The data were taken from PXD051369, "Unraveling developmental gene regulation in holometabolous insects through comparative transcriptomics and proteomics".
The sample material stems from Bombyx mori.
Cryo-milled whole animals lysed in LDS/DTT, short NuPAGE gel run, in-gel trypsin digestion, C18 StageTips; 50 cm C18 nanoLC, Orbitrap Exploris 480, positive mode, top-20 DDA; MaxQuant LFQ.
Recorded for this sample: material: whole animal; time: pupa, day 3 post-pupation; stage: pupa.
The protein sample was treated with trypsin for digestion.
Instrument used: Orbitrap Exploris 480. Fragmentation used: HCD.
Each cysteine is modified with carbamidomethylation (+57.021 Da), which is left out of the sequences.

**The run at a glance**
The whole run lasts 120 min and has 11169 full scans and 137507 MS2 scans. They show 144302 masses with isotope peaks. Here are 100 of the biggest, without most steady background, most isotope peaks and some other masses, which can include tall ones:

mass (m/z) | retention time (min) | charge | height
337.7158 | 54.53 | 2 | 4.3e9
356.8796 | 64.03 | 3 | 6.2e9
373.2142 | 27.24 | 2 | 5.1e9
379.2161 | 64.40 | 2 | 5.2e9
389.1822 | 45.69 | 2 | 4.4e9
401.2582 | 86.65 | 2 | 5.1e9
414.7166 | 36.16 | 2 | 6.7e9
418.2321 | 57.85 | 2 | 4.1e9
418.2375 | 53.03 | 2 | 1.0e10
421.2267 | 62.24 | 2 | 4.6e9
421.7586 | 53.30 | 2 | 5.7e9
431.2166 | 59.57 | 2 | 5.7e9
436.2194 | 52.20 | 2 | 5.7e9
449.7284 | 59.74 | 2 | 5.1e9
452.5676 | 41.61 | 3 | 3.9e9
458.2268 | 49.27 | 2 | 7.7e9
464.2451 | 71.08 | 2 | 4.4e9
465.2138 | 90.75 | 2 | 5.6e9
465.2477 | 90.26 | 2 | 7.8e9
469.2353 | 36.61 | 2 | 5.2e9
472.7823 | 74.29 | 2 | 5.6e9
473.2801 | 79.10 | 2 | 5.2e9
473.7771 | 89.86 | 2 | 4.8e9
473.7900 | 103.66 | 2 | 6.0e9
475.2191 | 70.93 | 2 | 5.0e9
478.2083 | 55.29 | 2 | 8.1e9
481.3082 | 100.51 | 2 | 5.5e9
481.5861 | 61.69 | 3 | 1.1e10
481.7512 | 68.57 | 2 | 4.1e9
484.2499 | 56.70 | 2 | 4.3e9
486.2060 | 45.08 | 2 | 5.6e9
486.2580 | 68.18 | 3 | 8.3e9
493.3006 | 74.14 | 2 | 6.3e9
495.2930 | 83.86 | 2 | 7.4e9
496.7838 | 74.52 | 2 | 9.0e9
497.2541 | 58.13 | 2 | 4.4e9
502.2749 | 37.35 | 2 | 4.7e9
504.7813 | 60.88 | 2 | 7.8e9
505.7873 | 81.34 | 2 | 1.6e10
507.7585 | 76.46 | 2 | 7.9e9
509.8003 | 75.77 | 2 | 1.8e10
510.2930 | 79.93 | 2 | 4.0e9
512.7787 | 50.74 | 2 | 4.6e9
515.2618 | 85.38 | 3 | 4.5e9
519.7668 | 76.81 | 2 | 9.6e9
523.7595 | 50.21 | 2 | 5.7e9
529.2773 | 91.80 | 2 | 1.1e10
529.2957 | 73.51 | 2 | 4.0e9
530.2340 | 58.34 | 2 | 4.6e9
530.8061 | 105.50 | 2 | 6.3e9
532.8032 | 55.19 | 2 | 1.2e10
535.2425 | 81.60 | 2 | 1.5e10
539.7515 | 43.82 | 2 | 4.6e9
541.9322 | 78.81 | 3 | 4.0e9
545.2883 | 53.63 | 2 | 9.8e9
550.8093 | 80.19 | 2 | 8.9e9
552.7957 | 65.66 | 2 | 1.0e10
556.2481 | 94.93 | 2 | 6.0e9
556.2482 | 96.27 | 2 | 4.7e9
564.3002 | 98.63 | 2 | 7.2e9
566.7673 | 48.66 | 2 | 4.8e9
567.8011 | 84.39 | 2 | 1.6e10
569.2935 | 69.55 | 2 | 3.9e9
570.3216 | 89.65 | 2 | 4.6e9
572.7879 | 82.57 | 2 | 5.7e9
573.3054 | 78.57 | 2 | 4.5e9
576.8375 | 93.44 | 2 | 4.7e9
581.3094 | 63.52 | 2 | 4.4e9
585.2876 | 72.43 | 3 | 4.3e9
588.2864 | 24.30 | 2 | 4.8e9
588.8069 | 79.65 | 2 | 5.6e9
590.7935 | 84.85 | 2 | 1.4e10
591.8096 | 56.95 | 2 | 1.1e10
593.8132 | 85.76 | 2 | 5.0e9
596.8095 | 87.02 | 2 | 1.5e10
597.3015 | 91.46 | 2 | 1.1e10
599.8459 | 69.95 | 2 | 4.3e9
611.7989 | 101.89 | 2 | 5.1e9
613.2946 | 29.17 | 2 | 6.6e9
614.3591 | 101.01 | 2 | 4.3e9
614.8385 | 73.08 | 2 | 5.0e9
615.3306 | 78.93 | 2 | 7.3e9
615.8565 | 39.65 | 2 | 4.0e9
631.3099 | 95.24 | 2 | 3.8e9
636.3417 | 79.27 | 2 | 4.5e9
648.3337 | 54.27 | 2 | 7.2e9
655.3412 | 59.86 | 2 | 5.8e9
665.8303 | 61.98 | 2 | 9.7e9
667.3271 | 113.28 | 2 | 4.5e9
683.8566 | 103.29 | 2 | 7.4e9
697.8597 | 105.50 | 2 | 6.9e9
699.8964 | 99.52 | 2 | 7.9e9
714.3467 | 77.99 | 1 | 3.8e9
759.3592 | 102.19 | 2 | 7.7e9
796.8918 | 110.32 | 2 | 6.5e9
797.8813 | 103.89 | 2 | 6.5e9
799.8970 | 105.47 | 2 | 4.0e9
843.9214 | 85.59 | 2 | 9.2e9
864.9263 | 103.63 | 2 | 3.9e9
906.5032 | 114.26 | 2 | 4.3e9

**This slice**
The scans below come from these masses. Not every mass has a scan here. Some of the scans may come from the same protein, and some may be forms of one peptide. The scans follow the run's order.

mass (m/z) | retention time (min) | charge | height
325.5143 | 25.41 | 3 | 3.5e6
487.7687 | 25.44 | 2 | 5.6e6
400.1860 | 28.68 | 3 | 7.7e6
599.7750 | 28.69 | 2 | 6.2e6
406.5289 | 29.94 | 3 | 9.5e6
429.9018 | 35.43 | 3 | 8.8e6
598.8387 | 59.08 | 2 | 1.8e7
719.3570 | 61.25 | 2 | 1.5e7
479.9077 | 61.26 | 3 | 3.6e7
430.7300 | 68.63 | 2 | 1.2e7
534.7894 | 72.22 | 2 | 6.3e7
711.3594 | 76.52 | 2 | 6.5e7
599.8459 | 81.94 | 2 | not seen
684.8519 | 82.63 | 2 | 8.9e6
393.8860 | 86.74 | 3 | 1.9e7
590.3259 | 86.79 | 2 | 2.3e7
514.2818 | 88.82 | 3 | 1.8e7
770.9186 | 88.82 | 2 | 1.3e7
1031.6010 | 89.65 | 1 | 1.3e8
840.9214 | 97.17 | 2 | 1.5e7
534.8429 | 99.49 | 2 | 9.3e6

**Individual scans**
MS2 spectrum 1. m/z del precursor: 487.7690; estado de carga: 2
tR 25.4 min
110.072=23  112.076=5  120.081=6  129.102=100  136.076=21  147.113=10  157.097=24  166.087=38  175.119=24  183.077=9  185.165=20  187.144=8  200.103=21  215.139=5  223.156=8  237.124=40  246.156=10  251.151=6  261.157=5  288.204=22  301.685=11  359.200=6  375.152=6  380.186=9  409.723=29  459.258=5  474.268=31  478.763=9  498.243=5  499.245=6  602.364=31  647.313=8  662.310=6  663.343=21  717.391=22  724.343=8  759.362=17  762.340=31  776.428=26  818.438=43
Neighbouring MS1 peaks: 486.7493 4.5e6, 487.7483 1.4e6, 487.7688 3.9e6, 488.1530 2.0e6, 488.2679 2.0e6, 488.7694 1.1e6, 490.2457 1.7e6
Candidates:
1. GVTDKGELR (prob. 99%)
Protein: RRM domain-containing protein (A0A8R2APH0)
Marked peaks:
110.072=23[unassigned]  112.076=5[unassigned]  120.081=6[unassigned]  129.102=100[a2]  136.076=21[unassigned]  147.113=10[unassigned]  157.097=24[b2]  166.087=38[unassigned]  175.119=24[y1]  183.077=9[unassigned]  185.165=20[unassigned]  187.144=8[unassigned]  200.103=21[unassigned]  215.139=5[unassigned]  223.156=8[unassigned]  237.124=40[unassigned]  246.156=10[unassigned]  251.151=6[unassigned]  261.157=5[unassigned]  288.204=22[y2]  301.685=11[y5^2+]  359.200=6[y6^2+]  375.152=6[unassigned]  380.186=9[unassigned]  409.723=29[y7^2+]  459.258=5[y8^2+]  474.268=31[y4]  478.763=9[precursor-H2O^2+]  498.243=5[unassigned]  499.245=6[unassigned]  602.364=31[y5]  647.313=8[unassigned]  662.310=6[unassigned]  663.343=21[unassigned]  717.391=22[y6]  724.343=8[unassigned]  759.362=17[unassigned]  762.340=31[unassigned]  776.428=26[unassigned]  818.438=43[y7]

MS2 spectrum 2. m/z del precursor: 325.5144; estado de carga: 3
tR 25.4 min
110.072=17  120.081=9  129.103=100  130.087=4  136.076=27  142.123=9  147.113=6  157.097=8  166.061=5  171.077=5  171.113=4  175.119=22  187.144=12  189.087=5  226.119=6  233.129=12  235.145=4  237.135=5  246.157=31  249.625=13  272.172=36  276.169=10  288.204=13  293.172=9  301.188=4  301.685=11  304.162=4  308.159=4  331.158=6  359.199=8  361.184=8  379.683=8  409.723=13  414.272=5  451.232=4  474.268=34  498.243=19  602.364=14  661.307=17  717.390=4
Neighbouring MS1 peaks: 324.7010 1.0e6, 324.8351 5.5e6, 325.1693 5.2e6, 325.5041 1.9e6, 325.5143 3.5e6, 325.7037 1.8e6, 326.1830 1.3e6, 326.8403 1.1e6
The same neutral mass as scan 1, in a different charge state and at about the same time. Shared peaks include that scan's y1, y2, y4, y5, y5^2+, y6, y6^2+ and y7^2+.
Candidates:
1. GVTDKGELR (prob. 99%)
Protein: RRM domain-containing protein (A0A8R2APH0)
Marked peaks:
110.072=17[unassigned]  120.081=9[unassigned]  129.103=100[a2]  130.087=4[unassigned]  136.076=27[unassigned]  142.123=9[unassigned]  147.113=6[unassigned]  157.097=8[b2]  166.061=5[unassigned]  171.077=5[unassigned]  171.113=4[unassigned]  175.119=22[y1]  187.144=12[unassigned]  189.087=5[unassigned]  226.119=6[unassigned]  233.129=12[unassigned]  235.145=4[unassigned]  237.135=5[unassigned]  246.157=31[unassigned]  249.625=13[unassigned]  272.172=36[unassigned]  276.169=10[unassigned]  288.204=13[y2]  293.172=9[y5-NH3^2+]  301.188=4[unassigned]  301.685=11[y5^2+]  304.162=4[unassigned]  308.159=4[unassigned]  331.158=6[unassigned]  359.199=8[y6^2+]  361.184=8[unassigned]  379.683=8[unassigned]  409.723=13[y7^2+]  414.272=5[unassigned]  451.232=4[unassigned]  474.268=34[y4]  498.243=19[unassigned]  602.364=14[y5]  661.307=17[unassigned]  717.390=4[y6]

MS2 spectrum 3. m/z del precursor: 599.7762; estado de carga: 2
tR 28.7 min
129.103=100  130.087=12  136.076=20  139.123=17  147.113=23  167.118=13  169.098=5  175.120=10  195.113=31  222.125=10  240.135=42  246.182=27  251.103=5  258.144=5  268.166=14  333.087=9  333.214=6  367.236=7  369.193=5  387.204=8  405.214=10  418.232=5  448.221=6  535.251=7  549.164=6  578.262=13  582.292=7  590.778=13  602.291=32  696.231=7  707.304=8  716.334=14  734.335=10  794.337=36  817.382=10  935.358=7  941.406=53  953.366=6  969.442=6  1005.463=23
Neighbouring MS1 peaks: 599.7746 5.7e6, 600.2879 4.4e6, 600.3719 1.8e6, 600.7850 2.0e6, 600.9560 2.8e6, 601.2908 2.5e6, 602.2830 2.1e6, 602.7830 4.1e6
Candidates:
1. EKFSECGDVK (prob. 99%)
Protein: RRM domain-containing protein (A0A8R2APH0)
Marked peaks:
129.103=100[y1-H2O]  130.087=12[y1-NH3]  136.076=20[unassigned]  139.123=17[unassigned]  147.113=23[y1]  167.118=13[unassigned]  169.098=5[unassigned]  175.120=10[unassigned]  195.113=31[unassigned]  222.125=10[unassigned]  240.135=42[b2-H2O]  246.182=27[y2]  251.103=5[unassigned]  258.144=5[b2]  268.166=14[unassigned]  333.087=9[internal CGD]  333.214=6[unassigned]  367.236=7[unassigned]  369.193=5[unassigned]  387.204=8[b3-H2O]  405.214=10[b3]  418.232=5[y4]  448.221=6[unassigned]  535.251=7[y9^2+]  549.164=6[unassigned]  578.262=13[y5]  582.292=7[unassigned]  590.778=13[unassigned]  602.291=32[unassigned]  696.231=7[unassigned]  707.304=8[y6]  716.334=14[unassigned]  734.335=10[unassigned]  794.337=36[y7]  817.382=10[unassigned]  935.358=7[b8-H2O]  941.406=53[y8]  953.366=6[b8]  969.442=6[unassigned]  1005.463=23[unassigned]

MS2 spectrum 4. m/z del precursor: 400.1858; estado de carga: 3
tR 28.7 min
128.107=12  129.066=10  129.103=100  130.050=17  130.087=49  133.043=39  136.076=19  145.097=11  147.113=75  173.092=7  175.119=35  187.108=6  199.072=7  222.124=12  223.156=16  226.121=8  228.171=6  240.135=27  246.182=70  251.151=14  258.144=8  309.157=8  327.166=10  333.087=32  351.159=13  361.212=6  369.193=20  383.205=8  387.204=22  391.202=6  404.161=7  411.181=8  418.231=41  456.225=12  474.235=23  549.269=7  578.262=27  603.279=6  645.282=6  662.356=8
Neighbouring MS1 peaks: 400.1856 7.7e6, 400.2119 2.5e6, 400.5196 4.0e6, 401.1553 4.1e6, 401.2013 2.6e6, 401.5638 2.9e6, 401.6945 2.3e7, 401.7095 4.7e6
The same neutral mass as scan 3, in a different charge state and at about the same time. Shared peaks include scan 3's b2, y1, y2, y4 and y5.
Candidates:
1. EKFSECGDVK (prob. 99%)
Protein: RRM domain-containing protein (A0A8R2APH0)
Marked peaks:
128.107=12[unassigned]  129.066=10[unassigned]  129.103=100[y1-H2O]  130.050=17[unassigned]  130.087=49[y1-NH3]  133.043=39[C(cam) immonium]  136.076=19[unassigned]  145.097=11[unassigned]  147.113=75[y1]  173.092=7[unassigned]  175.119=35[unassigned]  187.108=6[unassigned]  199.072=7[unassigned]  222.124=12[unassigned]  223.156=16[unassigned]  226.121=8[unassigned]  228.171=6[y2-H2O]  240.135=27[b2-H2O]  246.182=70[y2]  251.151=14[unassigned]  258.144=8[b2]  309.157=8[unassigned]  327.166=10[unassigned]  333.087=32[internal CGD]  351.159=13[unassigned]  361.212=6[y3]  369.193=20[unassigned]  383.205=8[unassigned]  387.204=22[b3-H2O]  391.202=6[unassigned]  404.161=7[unassigned]  411.181=8[unassigned]  418.231=41[y4]  456.225=12[unassigned]  474.235=23[b4-H2O]  549.269=7[unassigned]  578.262=27[y5]  603.279=6[b5-H2O]  645.282=6[unassigned]  662.356=8[unassigned]

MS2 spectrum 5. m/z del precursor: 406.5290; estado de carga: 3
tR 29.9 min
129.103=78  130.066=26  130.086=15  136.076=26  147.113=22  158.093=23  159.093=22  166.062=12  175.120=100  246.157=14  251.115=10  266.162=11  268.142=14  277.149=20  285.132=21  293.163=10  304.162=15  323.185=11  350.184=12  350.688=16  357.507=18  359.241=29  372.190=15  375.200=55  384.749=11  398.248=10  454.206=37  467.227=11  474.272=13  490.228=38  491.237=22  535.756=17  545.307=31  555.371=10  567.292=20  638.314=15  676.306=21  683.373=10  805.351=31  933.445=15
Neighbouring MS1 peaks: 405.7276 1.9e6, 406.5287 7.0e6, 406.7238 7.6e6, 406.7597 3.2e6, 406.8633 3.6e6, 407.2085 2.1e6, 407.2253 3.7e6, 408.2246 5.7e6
Candidates:
1. FHKEWDAER (prob. 99%)
Protein: RRM domain-containing protein (A0A8R2APH0)
Marked peaks:
129.103=78[unassigned]  130.066=26[unassigned]  130.086=15[unassigned]  136.076=26[unassigned]  147.113=22[unassigned]  158.093=23[y1-NH3]  159.093=22[W immonium]  166.062=12[unassigned]  175.120=100[y1]  246.157=14[unassigned]  251.115=10[unassigned]  266.162=11[internal HK]  268.142=14[unassigned]  277.149=20[unassigned]  285.132=21[b2]  293.163=10[unassigned]  304.162=15[y2]  323.185=11[unassigned]  350.184=12[unassigned]  350.688=16[unassigned]  357.507=18[y8^3+]  359.241=29[unassigned]  372.190=15[unassigned]  375.200=55[y3]  384.749=11[unassigned]  398.248=10[unassigned]  454.206=37[unassigned]  467.227=11[y7^2+]  474.272=13[unassigned]  490.228=38[y4]  491.237=22[unassigned]  535.756=17[y8^2+]  545.307=31[unassigned]  555.371=10[unassigned]  567.292=20[unassigned]  638.314=15[unassigned]  676.306=21[y5]  683.373=10[unassigned]  805.351=31[y6]  933.445=15[y7]

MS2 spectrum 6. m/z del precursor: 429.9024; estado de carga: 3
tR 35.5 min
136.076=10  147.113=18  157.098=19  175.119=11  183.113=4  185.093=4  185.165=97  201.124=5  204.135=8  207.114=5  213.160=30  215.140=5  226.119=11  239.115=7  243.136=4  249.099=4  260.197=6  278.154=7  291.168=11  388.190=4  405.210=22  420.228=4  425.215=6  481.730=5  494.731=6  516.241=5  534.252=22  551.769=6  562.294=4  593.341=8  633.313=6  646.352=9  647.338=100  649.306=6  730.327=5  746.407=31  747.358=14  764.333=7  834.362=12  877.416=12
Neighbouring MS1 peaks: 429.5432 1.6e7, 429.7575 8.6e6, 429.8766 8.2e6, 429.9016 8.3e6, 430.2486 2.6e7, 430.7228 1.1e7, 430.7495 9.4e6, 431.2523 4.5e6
Candidates:
1. LVLKEETGNER (prob. 65%)
Protein: RRM domain-containing protein (A0A8R2APH0), if the peptide is right
Marked peaks:
136.076=10[unassigned]  147.113=18[unassigned]  157.098=19[unassigned]  175.119=11[y1]  183.113=4[unassigned]  185.093=4[unassigned]  185.165=97[a2]  201.124=5[unassigned]  204.135=8[unassigned]  207.114=5[unassigned]  213.160=30[b2]  215.140=5[unassigned]  226.119=11[unassigned]  239.115=7[unassigned]  243.136=4[unassigned]  249.099=4[unassigned]  260.197=6[unassigned]  278.154=7[unassigned]  291.168=11[unassigned]  388.190=4[unassigned]  405.210=22[unassigned]  420.228=4[unassigned]  425.215=6[unassigned]  481.730=5[y8^2+]  494.731=6[unassigned]  516.241=5[unassigned]  534.252=22[unassigned]  551.769=6[unassigned]  562.294=4[unassigned]  593.341=8[unassigned]  633.313=6[unassigned]  646.352=9[unassigned]  647.338=100[unassigned]  649.306=6[unassigned]  730.327=5[unassigned]  746.407=31[unassigned]  747.358=14[unassigned]  764.333=7[unassigned]  834.362=12[y7]  877.416=12[unassigned]
Probable second peptide in the scan: SPPQIDSHYSR (3+, m/z 429.54): 185.093 b2, 425.215 y3, 649.306 y5, 764.333 y6, 877.416 y7

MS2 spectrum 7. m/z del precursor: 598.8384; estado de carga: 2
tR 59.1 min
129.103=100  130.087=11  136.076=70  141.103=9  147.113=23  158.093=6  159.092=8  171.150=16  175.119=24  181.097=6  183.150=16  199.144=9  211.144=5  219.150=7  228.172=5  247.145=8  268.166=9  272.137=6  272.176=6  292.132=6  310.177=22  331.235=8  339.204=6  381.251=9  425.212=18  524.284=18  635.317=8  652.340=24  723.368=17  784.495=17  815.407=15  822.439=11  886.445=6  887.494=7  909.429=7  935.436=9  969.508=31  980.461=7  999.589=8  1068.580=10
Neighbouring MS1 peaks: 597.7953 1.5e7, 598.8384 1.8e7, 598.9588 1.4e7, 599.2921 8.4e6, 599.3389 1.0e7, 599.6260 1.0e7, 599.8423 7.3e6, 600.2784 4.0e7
Candidates:
1. KVFVANLDYK (prob. 99%)
Protein: RRM domain-containing protein (A0A8R2APH0)
Marked peaks:
129.103=100[y1-H2O]  130.087=11[y1-NH3]  136.076=70[Y immonium]  141.103=9[unassigned]  147.113=23[y1]  158.093=6[unassigned]  159.092=8[unassigned]  171.150=16[unassigned]  175.119=24[unassigned]  181.097=6[unassigned]  183.150=16[unassigned]  199.144=9[unassigned]  211.144=5[b2-NH3]  219.150=7[unassigned]  228.172=5[b2]  247.145=8[unassigned]  268.166=9[unassigned]  272.137=6[unassigned]  272.176=6[unassigned]  292.132=6[unassigned]  310.177=22[y2]  331.235=8[unassigned]  339.204=6[unassigned]  381.251=9[unassigned]  425.212=18[unassigned]  524.284=18[unassigned]  635.317=8[unassigned]  652.340=24[y5]  723.368=17[y6]  784.495=17[unassigned]  815.407=15[unassigned]  822.439=11[y7]  886.445=6[unassigned]  887.494=7[b8]  909.429=7[unassigned]  935.436=9[unassigned]  969.508=31[y8]  980.461=7[unassigned]  999.589=8[unassigned]  1068.580=10[y9]

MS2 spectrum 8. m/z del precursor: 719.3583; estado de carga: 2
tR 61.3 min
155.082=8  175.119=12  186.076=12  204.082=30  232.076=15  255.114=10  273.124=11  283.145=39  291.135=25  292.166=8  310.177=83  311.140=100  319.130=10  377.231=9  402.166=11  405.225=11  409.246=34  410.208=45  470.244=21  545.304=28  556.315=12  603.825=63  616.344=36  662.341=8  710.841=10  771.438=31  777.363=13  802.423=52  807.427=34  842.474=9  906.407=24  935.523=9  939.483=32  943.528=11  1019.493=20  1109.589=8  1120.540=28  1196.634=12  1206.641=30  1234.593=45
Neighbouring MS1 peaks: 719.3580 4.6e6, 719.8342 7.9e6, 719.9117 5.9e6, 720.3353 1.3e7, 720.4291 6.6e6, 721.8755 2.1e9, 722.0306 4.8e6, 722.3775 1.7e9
Candidates:
1. FAEM[+15.9949]TAPDTAIVR (prob. 90%)
Protein: RRM domain-containing protein (A0A8R2APH0)
Marked peaks:
155.082=8[unassigned]  175.119=12[y1]  186.076=12[unassigned]  204.082=30[unassigned]  232.076=15[unassigned]  255.114=10[unassigned]  273.124=11[unassigned]  283.145=39[unassigned]  291.135=25[unassigned]  292.166=8[unassigned]  310.177=83[unassigned]  311.140=100[unassigned]  319.130=10[unassigned]  377.231=9[unassigned]  402.166=11[unassigned]  405.225=11[unassigned]  409.246=34[unassigned]  410.208=45[unassigned]  470.244=21[unassigned]  545.304=28[unassigned]  556.315=12[unassigned]  603.825=63[unassigned]  616.344=36[unassigned]  662.341=8[unassigned]  710.841=10[precursor-NH3^2+]  771.438=31[y7]  777.363=13[unassigned]  802.423=52[unassigned]  807.427=34[unassigned]  842.474=9[y8]  906.407=24[unassigned]  935.523=9[unassigned]  939.483=32[unassigned]  943.528=11[y9]  1019.493=20[unassigned]  1109.589=8[unassigned]  1120.540=28[unassigned]  1196.634=12[unassigned]  1206.641=30[unassigned]  1234.593=45[unassigned]

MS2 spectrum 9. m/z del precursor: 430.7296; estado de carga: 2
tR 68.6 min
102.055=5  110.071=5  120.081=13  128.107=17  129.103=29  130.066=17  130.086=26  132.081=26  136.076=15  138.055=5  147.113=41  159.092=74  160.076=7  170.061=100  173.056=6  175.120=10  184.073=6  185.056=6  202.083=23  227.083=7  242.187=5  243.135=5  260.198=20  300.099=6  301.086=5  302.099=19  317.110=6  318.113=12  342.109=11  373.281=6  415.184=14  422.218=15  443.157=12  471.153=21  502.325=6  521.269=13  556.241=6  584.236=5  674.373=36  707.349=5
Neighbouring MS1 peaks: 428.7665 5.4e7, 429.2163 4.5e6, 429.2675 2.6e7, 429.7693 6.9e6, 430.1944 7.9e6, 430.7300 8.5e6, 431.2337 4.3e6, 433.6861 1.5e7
Candidates:
1. WGDELLK (prob. 99%)
Protein: Uncharacterized protein (A0A8R1WMT0)
Marked peaks:
102.055=5[E immonium]  110.071=5[unassigned]  120.081=13[unassigned]  128.107=17[unassigned]  129.103=29[y1-H2O]  130.066=17[unassigned]  130.086=26[y1-NH3]  132.081=26[unassigned]  136.076=15[unassigned]  138.055=5[unassigned]  147.113=41[y1]  159.092=74[W immonium]  160.076=7[unassigned]  170.061=100[unassigned]  173.056=6[unassigned]  175.120=10[unassigned]  184.073=6[unassigned]  185.056=6[unassigned]  202.083=23[unassigned]  227.083=7[unassigned]  242.187=5[y2-H2O]  243.135=5[unassigned]  260.198=20[y2]  300.099=6[unassigned]  301.086=5[unassigned]  302.099=19[internal GDE]  317.110=6[unassigned]  318.113=12[unassigned]  342.109=11[unassigned]  373.281=6[y3]  415.184=14[internal GDEL]  422.218=15[precursor-NH3^2+]  443.157=12[unassigned]  471.153=21[unassigned]  502.325=6[y4]  521.269=13[unassigned]  556.241=6[unassigned]  584.236=5[unassigned]  674.373=36[y6]  707.349=5[unassigned]

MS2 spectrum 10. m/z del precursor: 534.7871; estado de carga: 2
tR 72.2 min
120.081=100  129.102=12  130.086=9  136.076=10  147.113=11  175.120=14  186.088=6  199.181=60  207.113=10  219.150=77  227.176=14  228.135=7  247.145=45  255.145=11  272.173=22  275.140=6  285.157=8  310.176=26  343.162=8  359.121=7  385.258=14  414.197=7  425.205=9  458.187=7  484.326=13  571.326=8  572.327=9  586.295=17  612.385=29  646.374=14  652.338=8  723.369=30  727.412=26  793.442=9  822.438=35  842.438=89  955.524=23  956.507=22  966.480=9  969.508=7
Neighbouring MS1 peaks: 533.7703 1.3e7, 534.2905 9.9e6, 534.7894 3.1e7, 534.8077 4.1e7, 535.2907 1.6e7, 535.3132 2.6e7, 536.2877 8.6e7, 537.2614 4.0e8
Compared with scan 7, the neutral mass is about 128.10 Da lighter. Shared peaks include that scan's y1, y2, y5, y6, y7 and y8.
Candidates:
1. VFVANLDYK (prob. 90%)
Protein: RRM domain-containing protein (A0A8R2APH0)
Marked peaks:
120.081=100[F immonium]  129.102=12[y1-H2O]  130.086=9[y1-NH3]  136.076=10[Y immonium]  147.113=11[y1]  175.120=14[unassigned]  186.088=6[internal AN]  199.181=60[unassigned]  207.113=10[unassigned]  219.150=77[a2]  227.176=14[unassigned]  228.135=7[internal NL]  247.145=45[b2]  255.145=11[unassigned]  272.173=22[unassigned]  275.140=6[unassigned]  285.157=8[internal VAN]  310.176=26[y2]  343.162=8[internal NLD]  359.121=7[unassigned]  385.258=14[unassigned]  414.197=7[internal ANLD]  425.205=9[y3]  458.187=7[unassigned]  484.326=13[unassigned]  571.326=8[unassigned]  572.327=9[unassigned]  586.295=17[unassigned]  612.385=29[unassigned]  646.374=14[unassigned]  652.338=8[y5]  723.369=30[y6]  727.412=26[unassigned]  793.442=9[unassigned]  822.438=35[y7]  842.438=89[unassigned]  955.524=23[unassigned]  956.507=22[unassigned]  966.480=9[unassigned]  969.508=7[y8]
Probable second peptide in the scan: LLDDQVLPR (2+, m/z 534.81): 175.120 y1, 227.176 b2, 272.173 y2, 385.258 y3, 484.326 y4, 612.385 y5, 727.412 y6, 842.438 y7, 955.524 y8

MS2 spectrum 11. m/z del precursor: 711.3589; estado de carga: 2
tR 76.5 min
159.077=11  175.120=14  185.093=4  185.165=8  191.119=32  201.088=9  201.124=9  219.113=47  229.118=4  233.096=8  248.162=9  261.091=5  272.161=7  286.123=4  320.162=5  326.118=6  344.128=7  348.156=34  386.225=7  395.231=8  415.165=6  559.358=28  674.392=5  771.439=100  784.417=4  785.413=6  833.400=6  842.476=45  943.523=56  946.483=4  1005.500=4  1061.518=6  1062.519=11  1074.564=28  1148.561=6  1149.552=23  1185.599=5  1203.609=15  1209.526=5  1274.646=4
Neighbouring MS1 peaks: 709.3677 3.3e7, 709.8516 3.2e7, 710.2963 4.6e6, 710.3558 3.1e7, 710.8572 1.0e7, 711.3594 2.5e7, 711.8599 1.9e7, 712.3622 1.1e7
Relative to scan 8, this peptide measures about 16.00 Da lighter. The peaks in common include that scan's y1, y7, y8 and y9.
Candidates:
1. FAEMTAPDTAIVR (prob. 99%)
Protein: RRM domain-containing protein (A0A8R2APH0)
Marked peaks:
159.077=11[unassigned]  175.120=14[y1]  185.093=4[unassigned]  185.165=8[unassigned]  191.119=32[a2]  201.088=9[internal AE]  201.124=9[unassigned]  219.113=47[b2]  229.118=4[unassigned]  233.096=8[internal MT]  248.162=9[unassigned]  261.091=5[internal EM]  272.161=7[unassigned]  286.123=4[unassigned]  320.162=5[a3]  326.118=6[unassigned]  344.128=7[unassigned]  348.156=34[b3]  386.225=7[y7^2+]  395.231=8[unassigned]  415.165=6[unassigned]  559.358=28[y5]  674.392=5[y6]  771.439=100[y7]  784.417=4[unassigned]  785.413=6[unassigned]  833.400=6[unassigned]  842.476=45[y8]  943.523=56[y9]  946.483=4[unassigned]  1005.500=4[unassigned]  1061.518=6[unassigned]  1062.519=11[unassigned]  1074.564=28[y10]  1148.561=6[unassigned]  1149.552=23[unassigned]  1185.599=5[y11-H2O]  1203.609=15[y11]  1209.526=5[unassigned]  1274.646=4[y12]

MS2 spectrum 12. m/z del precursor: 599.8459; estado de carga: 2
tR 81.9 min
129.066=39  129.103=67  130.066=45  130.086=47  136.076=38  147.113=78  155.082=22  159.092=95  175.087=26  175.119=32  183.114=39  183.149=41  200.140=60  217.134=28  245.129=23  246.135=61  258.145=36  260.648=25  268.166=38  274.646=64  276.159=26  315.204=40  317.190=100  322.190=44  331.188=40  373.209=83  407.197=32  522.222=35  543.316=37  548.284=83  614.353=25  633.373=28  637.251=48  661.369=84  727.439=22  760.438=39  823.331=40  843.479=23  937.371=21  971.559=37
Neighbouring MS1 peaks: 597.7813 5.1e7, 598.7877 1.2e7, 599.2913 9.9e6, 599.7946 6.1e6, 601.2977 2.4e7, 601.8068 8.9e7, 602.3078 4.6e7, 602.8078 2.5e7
Candidates:
1. QVPFIAPVAEK (prob. 99%)
Protein: Uncharacterized protein (A0A8R1WMT0)
Marked peaks:
129.066=39[unassigned]  129.103=67[y1-H2O]  130.066=45[unassigned]  130.086=47[y1-NH3]  136.076=38[unassigned]  147.113=78[y1]  155.082=22[unassigned]  159.092=95[unassigned]  175.087=26[unassigned]  175.119=32[unassigned]  183.114=39[unassigned]  183.149=41[unassigned]  200.140=60[a2]  217.134=28[unassigned]  245.129=23[unassigned]  246.135=61[unassigned]  258.145=36[y2-H2O]  260.648=25[unassigned]  268.166=38[internal APV]  274.646=64[unassigned]  276.159=26[y2]  315.204=40[unassigned]  317.190=100[unassigned]  322.190=44[unassigned]  331.188=40[unassigned]  373.209=83[unassigned]  407.197=32[unassigned]  522.222=35[unassigned]  543.316=37[y5]  548.284=83[unassigned]  614.353=25[y6]  633.373=28[unassigned]  637.251=48[unassigned]  661.369=84[unassigned]  727.439=22[y7]  760.438=39[unassigned]  823.331=40[unassigned]  843.479=23[unassigned]  937.371=21[unassigned]  971.559=37[y9]

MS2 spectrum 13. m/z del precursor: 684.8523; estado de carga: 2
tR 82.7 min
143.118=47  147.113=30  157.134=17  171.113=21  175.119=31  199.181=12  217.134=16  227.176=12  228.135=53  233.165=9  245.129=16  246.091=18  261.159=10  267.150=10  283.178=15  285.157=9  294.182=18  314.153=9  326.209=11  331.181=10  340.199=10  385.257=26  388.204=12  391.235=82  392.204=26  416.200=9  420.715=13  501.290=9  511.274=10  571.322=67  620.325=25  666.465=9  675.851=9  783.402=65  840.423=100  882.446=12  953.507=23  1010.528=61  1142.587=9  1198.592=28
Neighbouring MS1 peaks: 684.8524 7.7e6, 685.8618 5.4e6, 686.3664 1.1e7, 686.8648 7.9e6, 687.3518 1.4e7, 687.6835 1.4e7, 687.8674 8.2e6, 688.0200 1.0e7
Candidates:
1. GIGMGLGPN[+0.9840]GEPLR (prob. 98%)
Protein: RRM domain-containing protein (A0A8R2APH0)
Marked peaks:
143.118=47[a2]  147.113=30[unassigned]  157.134=17[unassigned]  171.113=21[b2]  175.119=31[y1]  199.181=12[unassigned]  217.134=16[unassigned]  227.176=12[unassigned]  228.135=53[b3]  233.165=9[unassigned]  245.129=16[unassigned]  246.091=18[internal GMG]  261.159=10[unassigned]  267.150=10[unassigned]  283.178=15[unassigned]  285.157=9[unassigned]  294.182=18[unassigned]  314.153=9[unassigned]  326.209=11[unassigned]  331.181=10[unassigned]  340.199=10[unassigned]  385.257=26[y3]  388.204=12[a5]  391.235=82[unassigned]  392.204=26[y7^2+]  416.200=9[b5]  420.715=13[y8^2+]  501.290=9[unassigned]  511.274=10[b6-H2O]  571.322=67[y5]  620.325=25[unassigned]  666.465=9[unassigned]  675.851=9[precursor-H2O^2+]  783.402=65[y7]  840.423=100[y8]  882.446=12[unassigned]  953.507=23[y9]  1010.528=61[y10]  1142.587=9[unassigned]  1198.592=28[y12]

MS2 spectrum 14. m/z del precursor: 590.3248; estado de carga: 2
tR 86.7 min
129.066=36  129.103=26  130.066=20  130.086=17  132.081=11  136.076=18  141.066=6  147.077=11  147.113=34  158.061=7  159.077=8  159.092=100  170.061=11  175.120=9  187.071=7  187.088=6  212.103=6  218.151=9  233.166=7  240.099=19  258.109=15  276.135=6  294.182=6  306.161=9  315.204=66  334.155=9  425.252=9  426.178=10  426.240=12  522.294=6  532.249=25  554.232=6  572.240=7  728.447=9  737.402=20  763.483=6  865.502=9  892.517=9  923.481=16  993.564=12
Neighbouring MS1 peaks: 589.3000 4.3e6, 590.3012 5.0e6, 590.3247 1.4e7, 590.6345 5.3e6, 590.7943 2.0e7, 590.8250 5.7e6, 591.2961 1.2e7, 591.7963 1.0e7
Candidates:
1. WTELKDLFK (prob. 99%)
Protein: RRM domain-containing protein (A0A8R2APH0)
Marked peaks:
129.066=36[unassigned]  129.103=26[y1-H2O]  130.066=20[unassigned]  130.086=17[y1-NH3]  132.081=11[unassigned]  136.076=18[unassigned]  141.066=6[unassigned]  147.077=11[unassigned]  147.113=34[y1]  158.061=7[unassigned]  159.077=8[unassigned]  159.092=100[W immonium]  170.061=11[unassigned]  175.120=9[unassigned]  187.071=7[unassigned]  187.088=6[unassigned]  212.103=6[unassigned]  218.151=9[unassigned]  233.166=7[unassigned]  240.099=19[unassigned]  258.109=15[unassigned]  276.135=6[unassigned]  294.182=6[y2]  306.161=9[unassigned]  315.204=66[unassigned]  334.155=9[unassigned]  425.252=9[unassigned]  426.178=10[unassigned]  426.240=12[unassigned]  522.294=6[y4]  532.249=25[unassigned]  554.232=6[unassigned]  572.240=7[unassigned]  728.447=9[unassigned]  737.402=20[unassigned]  763.483=6[unassigned]  865.502=9[unassigned]  892.517=9[y7]  923.481=16[unassigned]  993.564=12[y8]

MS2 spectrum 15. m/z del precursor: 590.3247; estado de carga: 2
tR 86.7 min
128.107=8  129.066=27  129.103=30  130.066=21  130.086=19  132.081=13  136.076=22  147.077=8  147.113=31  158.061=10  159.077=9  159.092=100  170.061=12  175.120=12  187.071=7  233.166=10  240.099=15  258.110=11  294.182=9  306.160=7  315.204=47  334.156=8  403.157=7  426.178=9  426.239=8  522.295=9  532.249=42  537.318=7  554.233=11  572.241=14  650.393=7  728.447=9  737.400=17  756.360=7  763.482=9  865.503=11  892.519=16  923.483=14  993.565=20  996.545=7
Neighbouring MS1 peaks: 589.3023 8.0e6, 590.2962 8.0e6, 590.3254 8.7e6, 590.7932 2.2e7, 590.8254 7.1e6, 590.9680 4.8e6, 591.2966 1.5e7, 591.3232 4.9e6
The same precursor as scan 14 and at about the same time. The peaks in common include scan 14's y1, y2, y4, y7 and y8.
Candidates:
1. WTELKDLFK (prob. 99%)
Protein: RRM domain-containing protein (A0A8R2APH0)
Marked peaks:
128.107=8[unassigned]  129.066=27[unassigned]  129.103=30[y1-H2O]  130.066=21[unassigned]  130.086=19[y1-NH3]  132.081=13[unassigned]  136.076=22[unassigned]  147.077=8[unassigned]  147.113=31[y1]  158.061=10[unassigned]  159.077=9[unassigned]  159.092=100[W immonium]  170.061=12[unassigned]  175.120=12[unassigned]  187.071=7[unassigned]  233.166=10[unassigned]  240.099=15[unassigned]  258.110=11[unassigned]  294.182=9[y2]  306.160=7[unassigned]  315.204=47[unassigned]  334.156=8[unassigned]  403.157=7[unassigned]  426.178=9[unassigned]  426.239=8[unassigned]  522.295=9[y4]  532.249=42[unassigned]  537.318=7[unassigned]  554.233=11[unassigned]  572.241=14[unassigned]  650.393=7[y5]  728.447=9[unassigned]  737.400=17[unassigned]  756.360=7[b6-NH3]  763.482=9[y6]  865.503=11[unassigned]  892.519=16[y7]  923.483=14[unassigned]  993.565=20[y8]  996.545=7[unassigned]

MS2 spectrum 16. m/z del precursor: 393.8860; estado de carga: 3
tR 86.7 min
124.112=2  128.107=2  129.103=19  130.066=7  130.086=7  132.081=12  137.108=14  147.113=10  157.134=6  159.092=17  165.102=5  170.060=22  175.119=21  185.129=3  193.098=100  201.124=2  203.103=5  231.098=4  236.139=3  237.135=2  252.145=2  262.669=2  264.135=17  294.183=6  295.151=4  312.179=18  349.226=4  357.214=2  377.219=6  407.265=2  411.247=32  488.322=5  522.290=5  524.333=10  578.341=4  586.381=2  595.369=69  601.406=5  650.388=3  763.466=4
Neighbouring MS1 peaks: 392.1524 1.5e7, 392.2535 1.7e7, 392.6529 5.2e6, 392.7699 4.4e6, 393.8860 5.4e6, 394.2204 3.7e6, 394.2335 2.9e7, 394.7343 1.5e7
Same neutral mass as scan 14, in a different charge state and at about the same time. Shared peaks include that scan's y1, y2 and y4.
Candidates:
1. WTELKDLFK (prob. 90%)
Protein: RRM domain-containing protein (A0A8R2APH0)
Marked peaks:
124.112=2[unassigned]  128.107=2[unassigned]  129.103=19[y1-H2O]  130.066=7[unassigned]  130.086=7[y1-NH3]  132.081=12[unassigned]  137.108=14[unassigned]  147.113=10[y1]  157.134=6[unassigned]  159.092=17[W immonium]  165.102=5[unassigned]  170.060=22[unassigned]  175.119=21[unassigned]  185.129=3[unassigned]  193.098=100[unassigned]  201.124=2[unassigned]  203.103=5[unassigned]  231.098=4[unassigned]  236.139=3[unassigned]  237.135=2[unassigned]  252.145=2[unassigned]  262.669=2[unassigned]  264.135=17[unassigned]  294.183=6[y2]  295.151=4[unassigned]  312.179=18[unassigned]  349.226=4[unassigned]  357.214=2[unassigned]  377.219=6[unassigned]  407.265=2[y3]  411.247=32[unassigned]  488.322=5[unassigned]  522.290=5[y4]  524.333=10[unassigned]  578.341=4[unassigned]  586.381=2[unassigned]  595.369=69[unassigned]  601.406=5[unassigned]  650.388=3[y5]  763.466=4[y6]

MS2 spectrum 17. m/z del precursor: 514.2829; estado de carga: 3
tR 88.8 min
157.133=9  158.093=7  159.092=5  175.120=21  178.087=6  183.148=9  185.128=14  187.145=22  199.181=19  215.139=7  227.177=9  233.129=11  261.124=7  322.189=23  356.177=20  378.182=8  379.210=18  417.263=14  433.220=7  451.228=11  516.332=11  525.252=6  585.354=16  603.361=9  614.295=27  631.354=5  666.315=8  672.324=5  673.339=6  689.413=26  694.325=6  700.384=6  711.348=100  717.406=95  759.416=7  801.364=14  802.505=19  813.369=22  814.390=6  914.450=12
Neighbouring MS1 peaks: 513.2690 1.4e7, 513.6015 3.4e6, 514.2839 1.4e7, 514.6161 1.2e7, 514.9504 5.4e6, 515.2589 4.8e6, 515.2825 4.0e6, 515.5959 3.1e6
Candidates:
1. RLFVSNIPYEFR (prob. 99%)
Protein: RRM domain-containing protein (A0A8R2APH0)
Marked peaks:
157.133=9[unassigned]  158.093=7[y1-NH3]  159.092=5[unassigned]  175.120=21[y1]  178.087=6[unassigned]  183.148=9[unassigned]  185.128=14[unassigned]  187.145=22[unassigned]  199.181=19[unassigned]  215.139=7[unassigned]  227.177=9[unassigned]  233.129=11[internal PY-CO]  261.124=7[internal PY]  322.189=23[y2]  356.177=20[y5^2+]  378.182=8[unassigned]  379.210=18[unassigned]  417.263=14[b3]  433.220=7[y3-H2O]  451.228=11[y3]  516.332=11[b4]  525.252=6[unassigned]  585.354=16[b5-H2O]  603.361=9[b5]  614.295=27[y4]  631.354=5[unassigned]  666.315=8[unassigned]  672.324=5[unassigned]  673.339=6[unassigned]  689.413=26[a6]  694.325=6[y5-NH3]  700.384=6[b6-NH3]  711.348=100[y5]  717.406=95[b6]  759.416=7[unassigned]  801.364=14[unassigned]  802.505=19[unassigned]  813.369=22[unassigned]  814.390=6[unassigned]  914.450=12[unassigned]

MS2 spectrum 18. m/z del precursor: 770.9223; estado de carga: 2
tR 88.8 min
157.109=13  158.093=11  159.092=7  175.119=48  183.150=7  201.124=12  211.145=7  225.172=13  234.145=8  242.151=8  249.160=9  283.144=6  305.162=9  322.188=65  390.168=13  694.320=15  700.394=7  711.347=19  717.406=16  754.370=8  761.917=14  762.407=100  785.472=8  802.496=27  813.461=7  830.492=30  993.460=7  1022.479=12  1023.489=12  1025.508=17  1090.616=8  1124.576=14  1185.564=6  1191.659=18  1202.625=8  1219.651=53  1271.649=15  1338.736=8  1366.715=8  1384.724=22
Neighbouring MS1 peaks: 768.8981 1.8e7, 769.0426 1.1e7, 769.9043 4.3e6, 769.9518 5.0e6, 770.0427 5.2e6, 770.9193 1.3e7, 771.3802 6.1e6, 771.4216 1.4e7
The same neutral mass as scan 17, at another charge and at about the same time. The peaks in common include scan 17's b6, y1, y2 and y5.
Candidates:
1. RLFVSNIPYEFR (prob. 99%)
Protein: RRM domain-containing protein (A0A8R2APH0)
Marked peaks:
157.109=13[y1-H2O]  158.093=11[y1-NH3]  159.092=7[unassigned]  175.119=48[y1]  183.150=7[internal IP-CO]  201.124=12[unassigned]  211.145=7[internal IP]  225.172=13[unassigned]  234.145=8[unassigned]  242.151=8[unassigned]  249.160=9[unassigned]  283.144=6[unassigned]  305.162=9[y2-NH3]  322.188=65[y2]  390.168=13[internal PYE]  694.320=15[y5-NH3]  700.394=7[unassigned]  711.347=19[y5]  717.406=16[b6]  754.370=8[unassigned]  761.917=14[precursor-H2O^2+]  762.407=100[precursor-NH3^2+]  785.472=8[unassigned]  802.496=27[a7]  813.461=7[b7-NH3]  830.492=30[b7]  993.460=7[unassigned]  1022.479=12[unassigned]  1023.489=12[unassigned]  1025.508=17[y8]  1090.616=8[b9]  1124.576=14[y9]  1185.564=6[unassigned]  1191.659=18[a10]  1202.625=8[b10-NH3]  1219.651=53[b10]  1271.649=15[y10]  1338.736=8[unassigned]  1366.715=8[b11]  1384.724=22[y11]

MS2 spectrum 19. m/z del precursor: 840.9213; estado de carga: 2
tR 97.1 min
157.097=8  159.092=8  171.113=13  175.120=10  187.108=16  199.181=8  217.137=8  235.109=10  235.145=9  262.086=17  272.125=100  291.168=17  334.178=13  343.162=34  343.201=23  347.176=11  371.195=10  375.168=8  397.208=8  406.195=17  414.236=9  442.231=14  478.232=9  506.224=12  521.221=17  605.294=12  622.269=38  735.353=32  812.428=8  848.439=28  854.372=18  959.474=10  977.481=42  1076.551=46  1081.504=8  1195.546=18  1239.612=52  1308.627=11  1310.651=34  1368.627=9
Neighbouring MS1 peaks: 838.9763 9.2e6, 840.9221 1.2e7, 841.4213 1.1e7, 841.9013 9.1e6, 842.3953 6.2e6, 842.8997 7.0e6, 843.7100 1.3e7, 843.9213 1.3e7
Candidates:
1. VGDVAYVELLTDDSGK (prob. 99%)
Protein: RRM domain-containing protein (A0A8R2APH0)
Marked peaks:
157.097=8[b2]  159.092=8[unassigned]  171.113=13[internal VA]  175.120=10[unassigned]  187.108=16[y2-NH3]  199.181=8[unassigned]  217.137=8[unassigned]  235.109=10[internal AY]  235.145=9[unassigned]  262.086=17[unassigned]  272.125=100[b3]  291.168=17[y3]  334.178=13[internal VAY]  343.162=34[internal GDVA]  343.201=23[a4]  347.176=11[unassigned]  371.195=10[b4]  375.168=8[unassigned]  397.208=8[unassigned]  406.195=17[y4]  414.236=9[a5]  442.231=14[b5]  478.232=9[unassigned]  506.224=12[unassigned]  521.221=17[y5]  605.294=12[b6]  622.269=38[y6]  735.353=32[y7]  812.428=8[unassigned]  848.439=28[y8]  854.372=18[unassigned]  959.474=10[y9-H2O]  977.481=42[y9]  1076.551=46[y10]  1081.504=8[unassigned]  1195.546=18[unassigned]  1239.612=52[y11]  1308.627=11[unassigned]  1310.651=34[y12]  1368.627=9[unassigned]
Probable second peptide in the scan: GM[+15.9949]GLINNIFNDEAMK (2+, m/z 841.90): 262.086 b3, 375.168 b4, 478.232 y4, 854.372 y7, 1081.504 y9, 1195.546 y10, 1308.627 y11

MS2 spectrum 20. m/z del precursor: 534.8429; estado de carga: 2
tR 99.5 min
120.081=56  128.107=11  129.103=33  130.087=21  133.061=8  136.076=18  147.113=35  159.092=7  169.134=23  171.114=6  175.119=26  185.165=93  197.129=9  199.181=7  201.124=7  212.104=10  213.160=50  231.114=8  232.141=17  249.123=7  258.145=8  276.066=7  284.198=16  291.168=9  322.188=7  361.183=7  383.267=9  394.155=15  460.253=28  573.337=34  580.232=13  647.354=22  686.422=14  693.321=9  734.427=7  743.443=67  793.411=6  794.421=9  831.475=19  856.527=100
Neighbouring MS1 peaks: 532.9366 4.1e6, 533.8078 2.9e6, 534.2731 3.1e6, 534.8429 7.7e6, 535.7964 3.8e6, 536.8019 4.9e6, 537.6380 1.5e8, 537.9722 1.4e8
Candidates:
1. LVLGLIVEGR (prob. 99%)
Protein: Uncharacterized protein (A0A8R1WMT0)
Marked peaks:
120.081=56[unassigned]  128.107=11[unassigned]  129.103=33[unassigned]  130.087=21[unassigned]  133.061=8[unassigned]  136.076=18[unassigned]  147.113=35[unassigned]  159.092=7[unassigned]  169.134=23[unassigned]  171.114=6[internal LG]  175.119=26[y1]  185.165=93[a2]  197.129=9[unassigned]  199.181=7[unassigned]  201.124=7[unassigned]  212.104=10[unassigned]  213.160=50[b2]  231.114=8[unassigned]  232.141=17[y2]  249.123=7[unassigned]  258.145=8[unassigned]  276.066=7[unassigned]  284.198=16[internal LGL]  291.168=9[unassigned]  322.188=7[unassigned]  361.183=7[y3]  383.267=9[b4]  394.155=15[unassigned]  460.253=28[y4]  573.337=34[y5]  580.232=13[unassigned]  647.354=22[unassigned]  686.422=14[y6]  693.321=9[unassigned]  734.427=7[unassigned]  743.443=67[y7]  793.411=6[unassigned]  794.421=9[unassigned]  831.475=19[unassigned]  856.527=100[y8]

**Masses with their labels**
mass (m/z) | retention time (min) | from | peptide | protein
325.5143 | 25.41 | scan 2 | GVTDKGELR | RRM domain-containing protein (A0A8R2APH0)
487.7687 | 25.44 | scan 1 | GVTDKGELR | RRM domain-containing protein (A0A8R2APH0)
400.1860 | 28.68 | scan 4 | EKFSECGDVK | RRM domain-containing protein (A0A8R2APH0)
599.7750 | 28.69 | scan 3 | EKFSECGDVK | RRM domain-containing protein (A0A8R2APH0)
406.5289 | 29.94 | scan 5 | FHKEWDAER | RRM domain-containing protein (A0A8R2APH0)
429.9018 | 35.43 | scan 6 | LVLKEETGNER (uncertain) | RRM domain-containing protein (A0A8R2APH0), if the peptide is right
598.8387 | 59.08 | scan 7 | KVFVANLDYK | RRM domain-containing protein (A0A8R2APH0)
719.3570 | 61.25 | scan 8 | FAEM[+15.9949]TAPDTAIVR | RRM domain-containing protein (A0A8R2APH0)
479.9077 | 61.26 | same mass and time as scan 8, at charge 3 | FAEM[+15.9949]TAPDTAIVR | RRM domain-containing protein (A0A8R2APH0)
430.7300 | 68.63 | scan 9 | WGDELLK | Uncharacterized protein (A0A8R1WMT0)
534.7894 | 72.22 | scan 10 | VFVANLDYK | RRM domain-containing protein (A0A8R2APH0)
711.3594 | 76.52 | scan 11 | FAEMTAPDTAIVR | RRM domain-containing protein (A0A8R2APH0)
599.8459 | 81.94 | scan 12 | QVPFIAPVAEK | Uncharacterized protein (A0A8R1WMT0)
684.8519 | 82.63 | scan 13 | GIGMGLGPN[+0.9840]GEPLR | RRM domain-containing protein (A0A8R2APH0)
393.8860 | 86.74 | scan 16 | WTELKDLFK | RRM domain-containing protein (A0A8R2APH0)
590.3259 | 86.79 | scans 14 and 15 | WTELKDLFK | RRM domain-containing protein (A0A8R2APH0)
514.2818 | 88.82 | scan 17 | RLFVSNIPYEFR | RRM domain-containing protein (A0A8R2APH0)
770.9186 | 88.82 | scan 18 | RLFVSNIPYEFR | RRM domain-containing protein (A0A8R2APH0)
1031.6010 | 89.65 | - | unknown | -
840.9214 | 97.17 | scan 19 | VGDVAYVELLTDDSGK | RRM domain-containing protein (A0A8R2APH0)
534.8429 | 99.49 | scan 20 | LVLGLIVEGR | Uncharacterized protein (A0A8R1WMT0)

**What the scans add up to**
- Scans 1, 2, 3, 4, 5, 7, 8, 10, 11, 13, 14, 15, 16, 17, 18 and 19: 10 peptides of RRM domain-containing protein (A0A8R2APH0). These scans cover residues 39-59, 62-77, 174-183, 250-258, 265-278 and 463-494 of its 514 residues. Scan 6 may belong here too.
- Scans 9, 12 and 20: 3 peptides of Uncharacterized protein (A0A8R1WMT0). These scans cover residues 152-158, 269-279 and 439-448 of its 483 residues.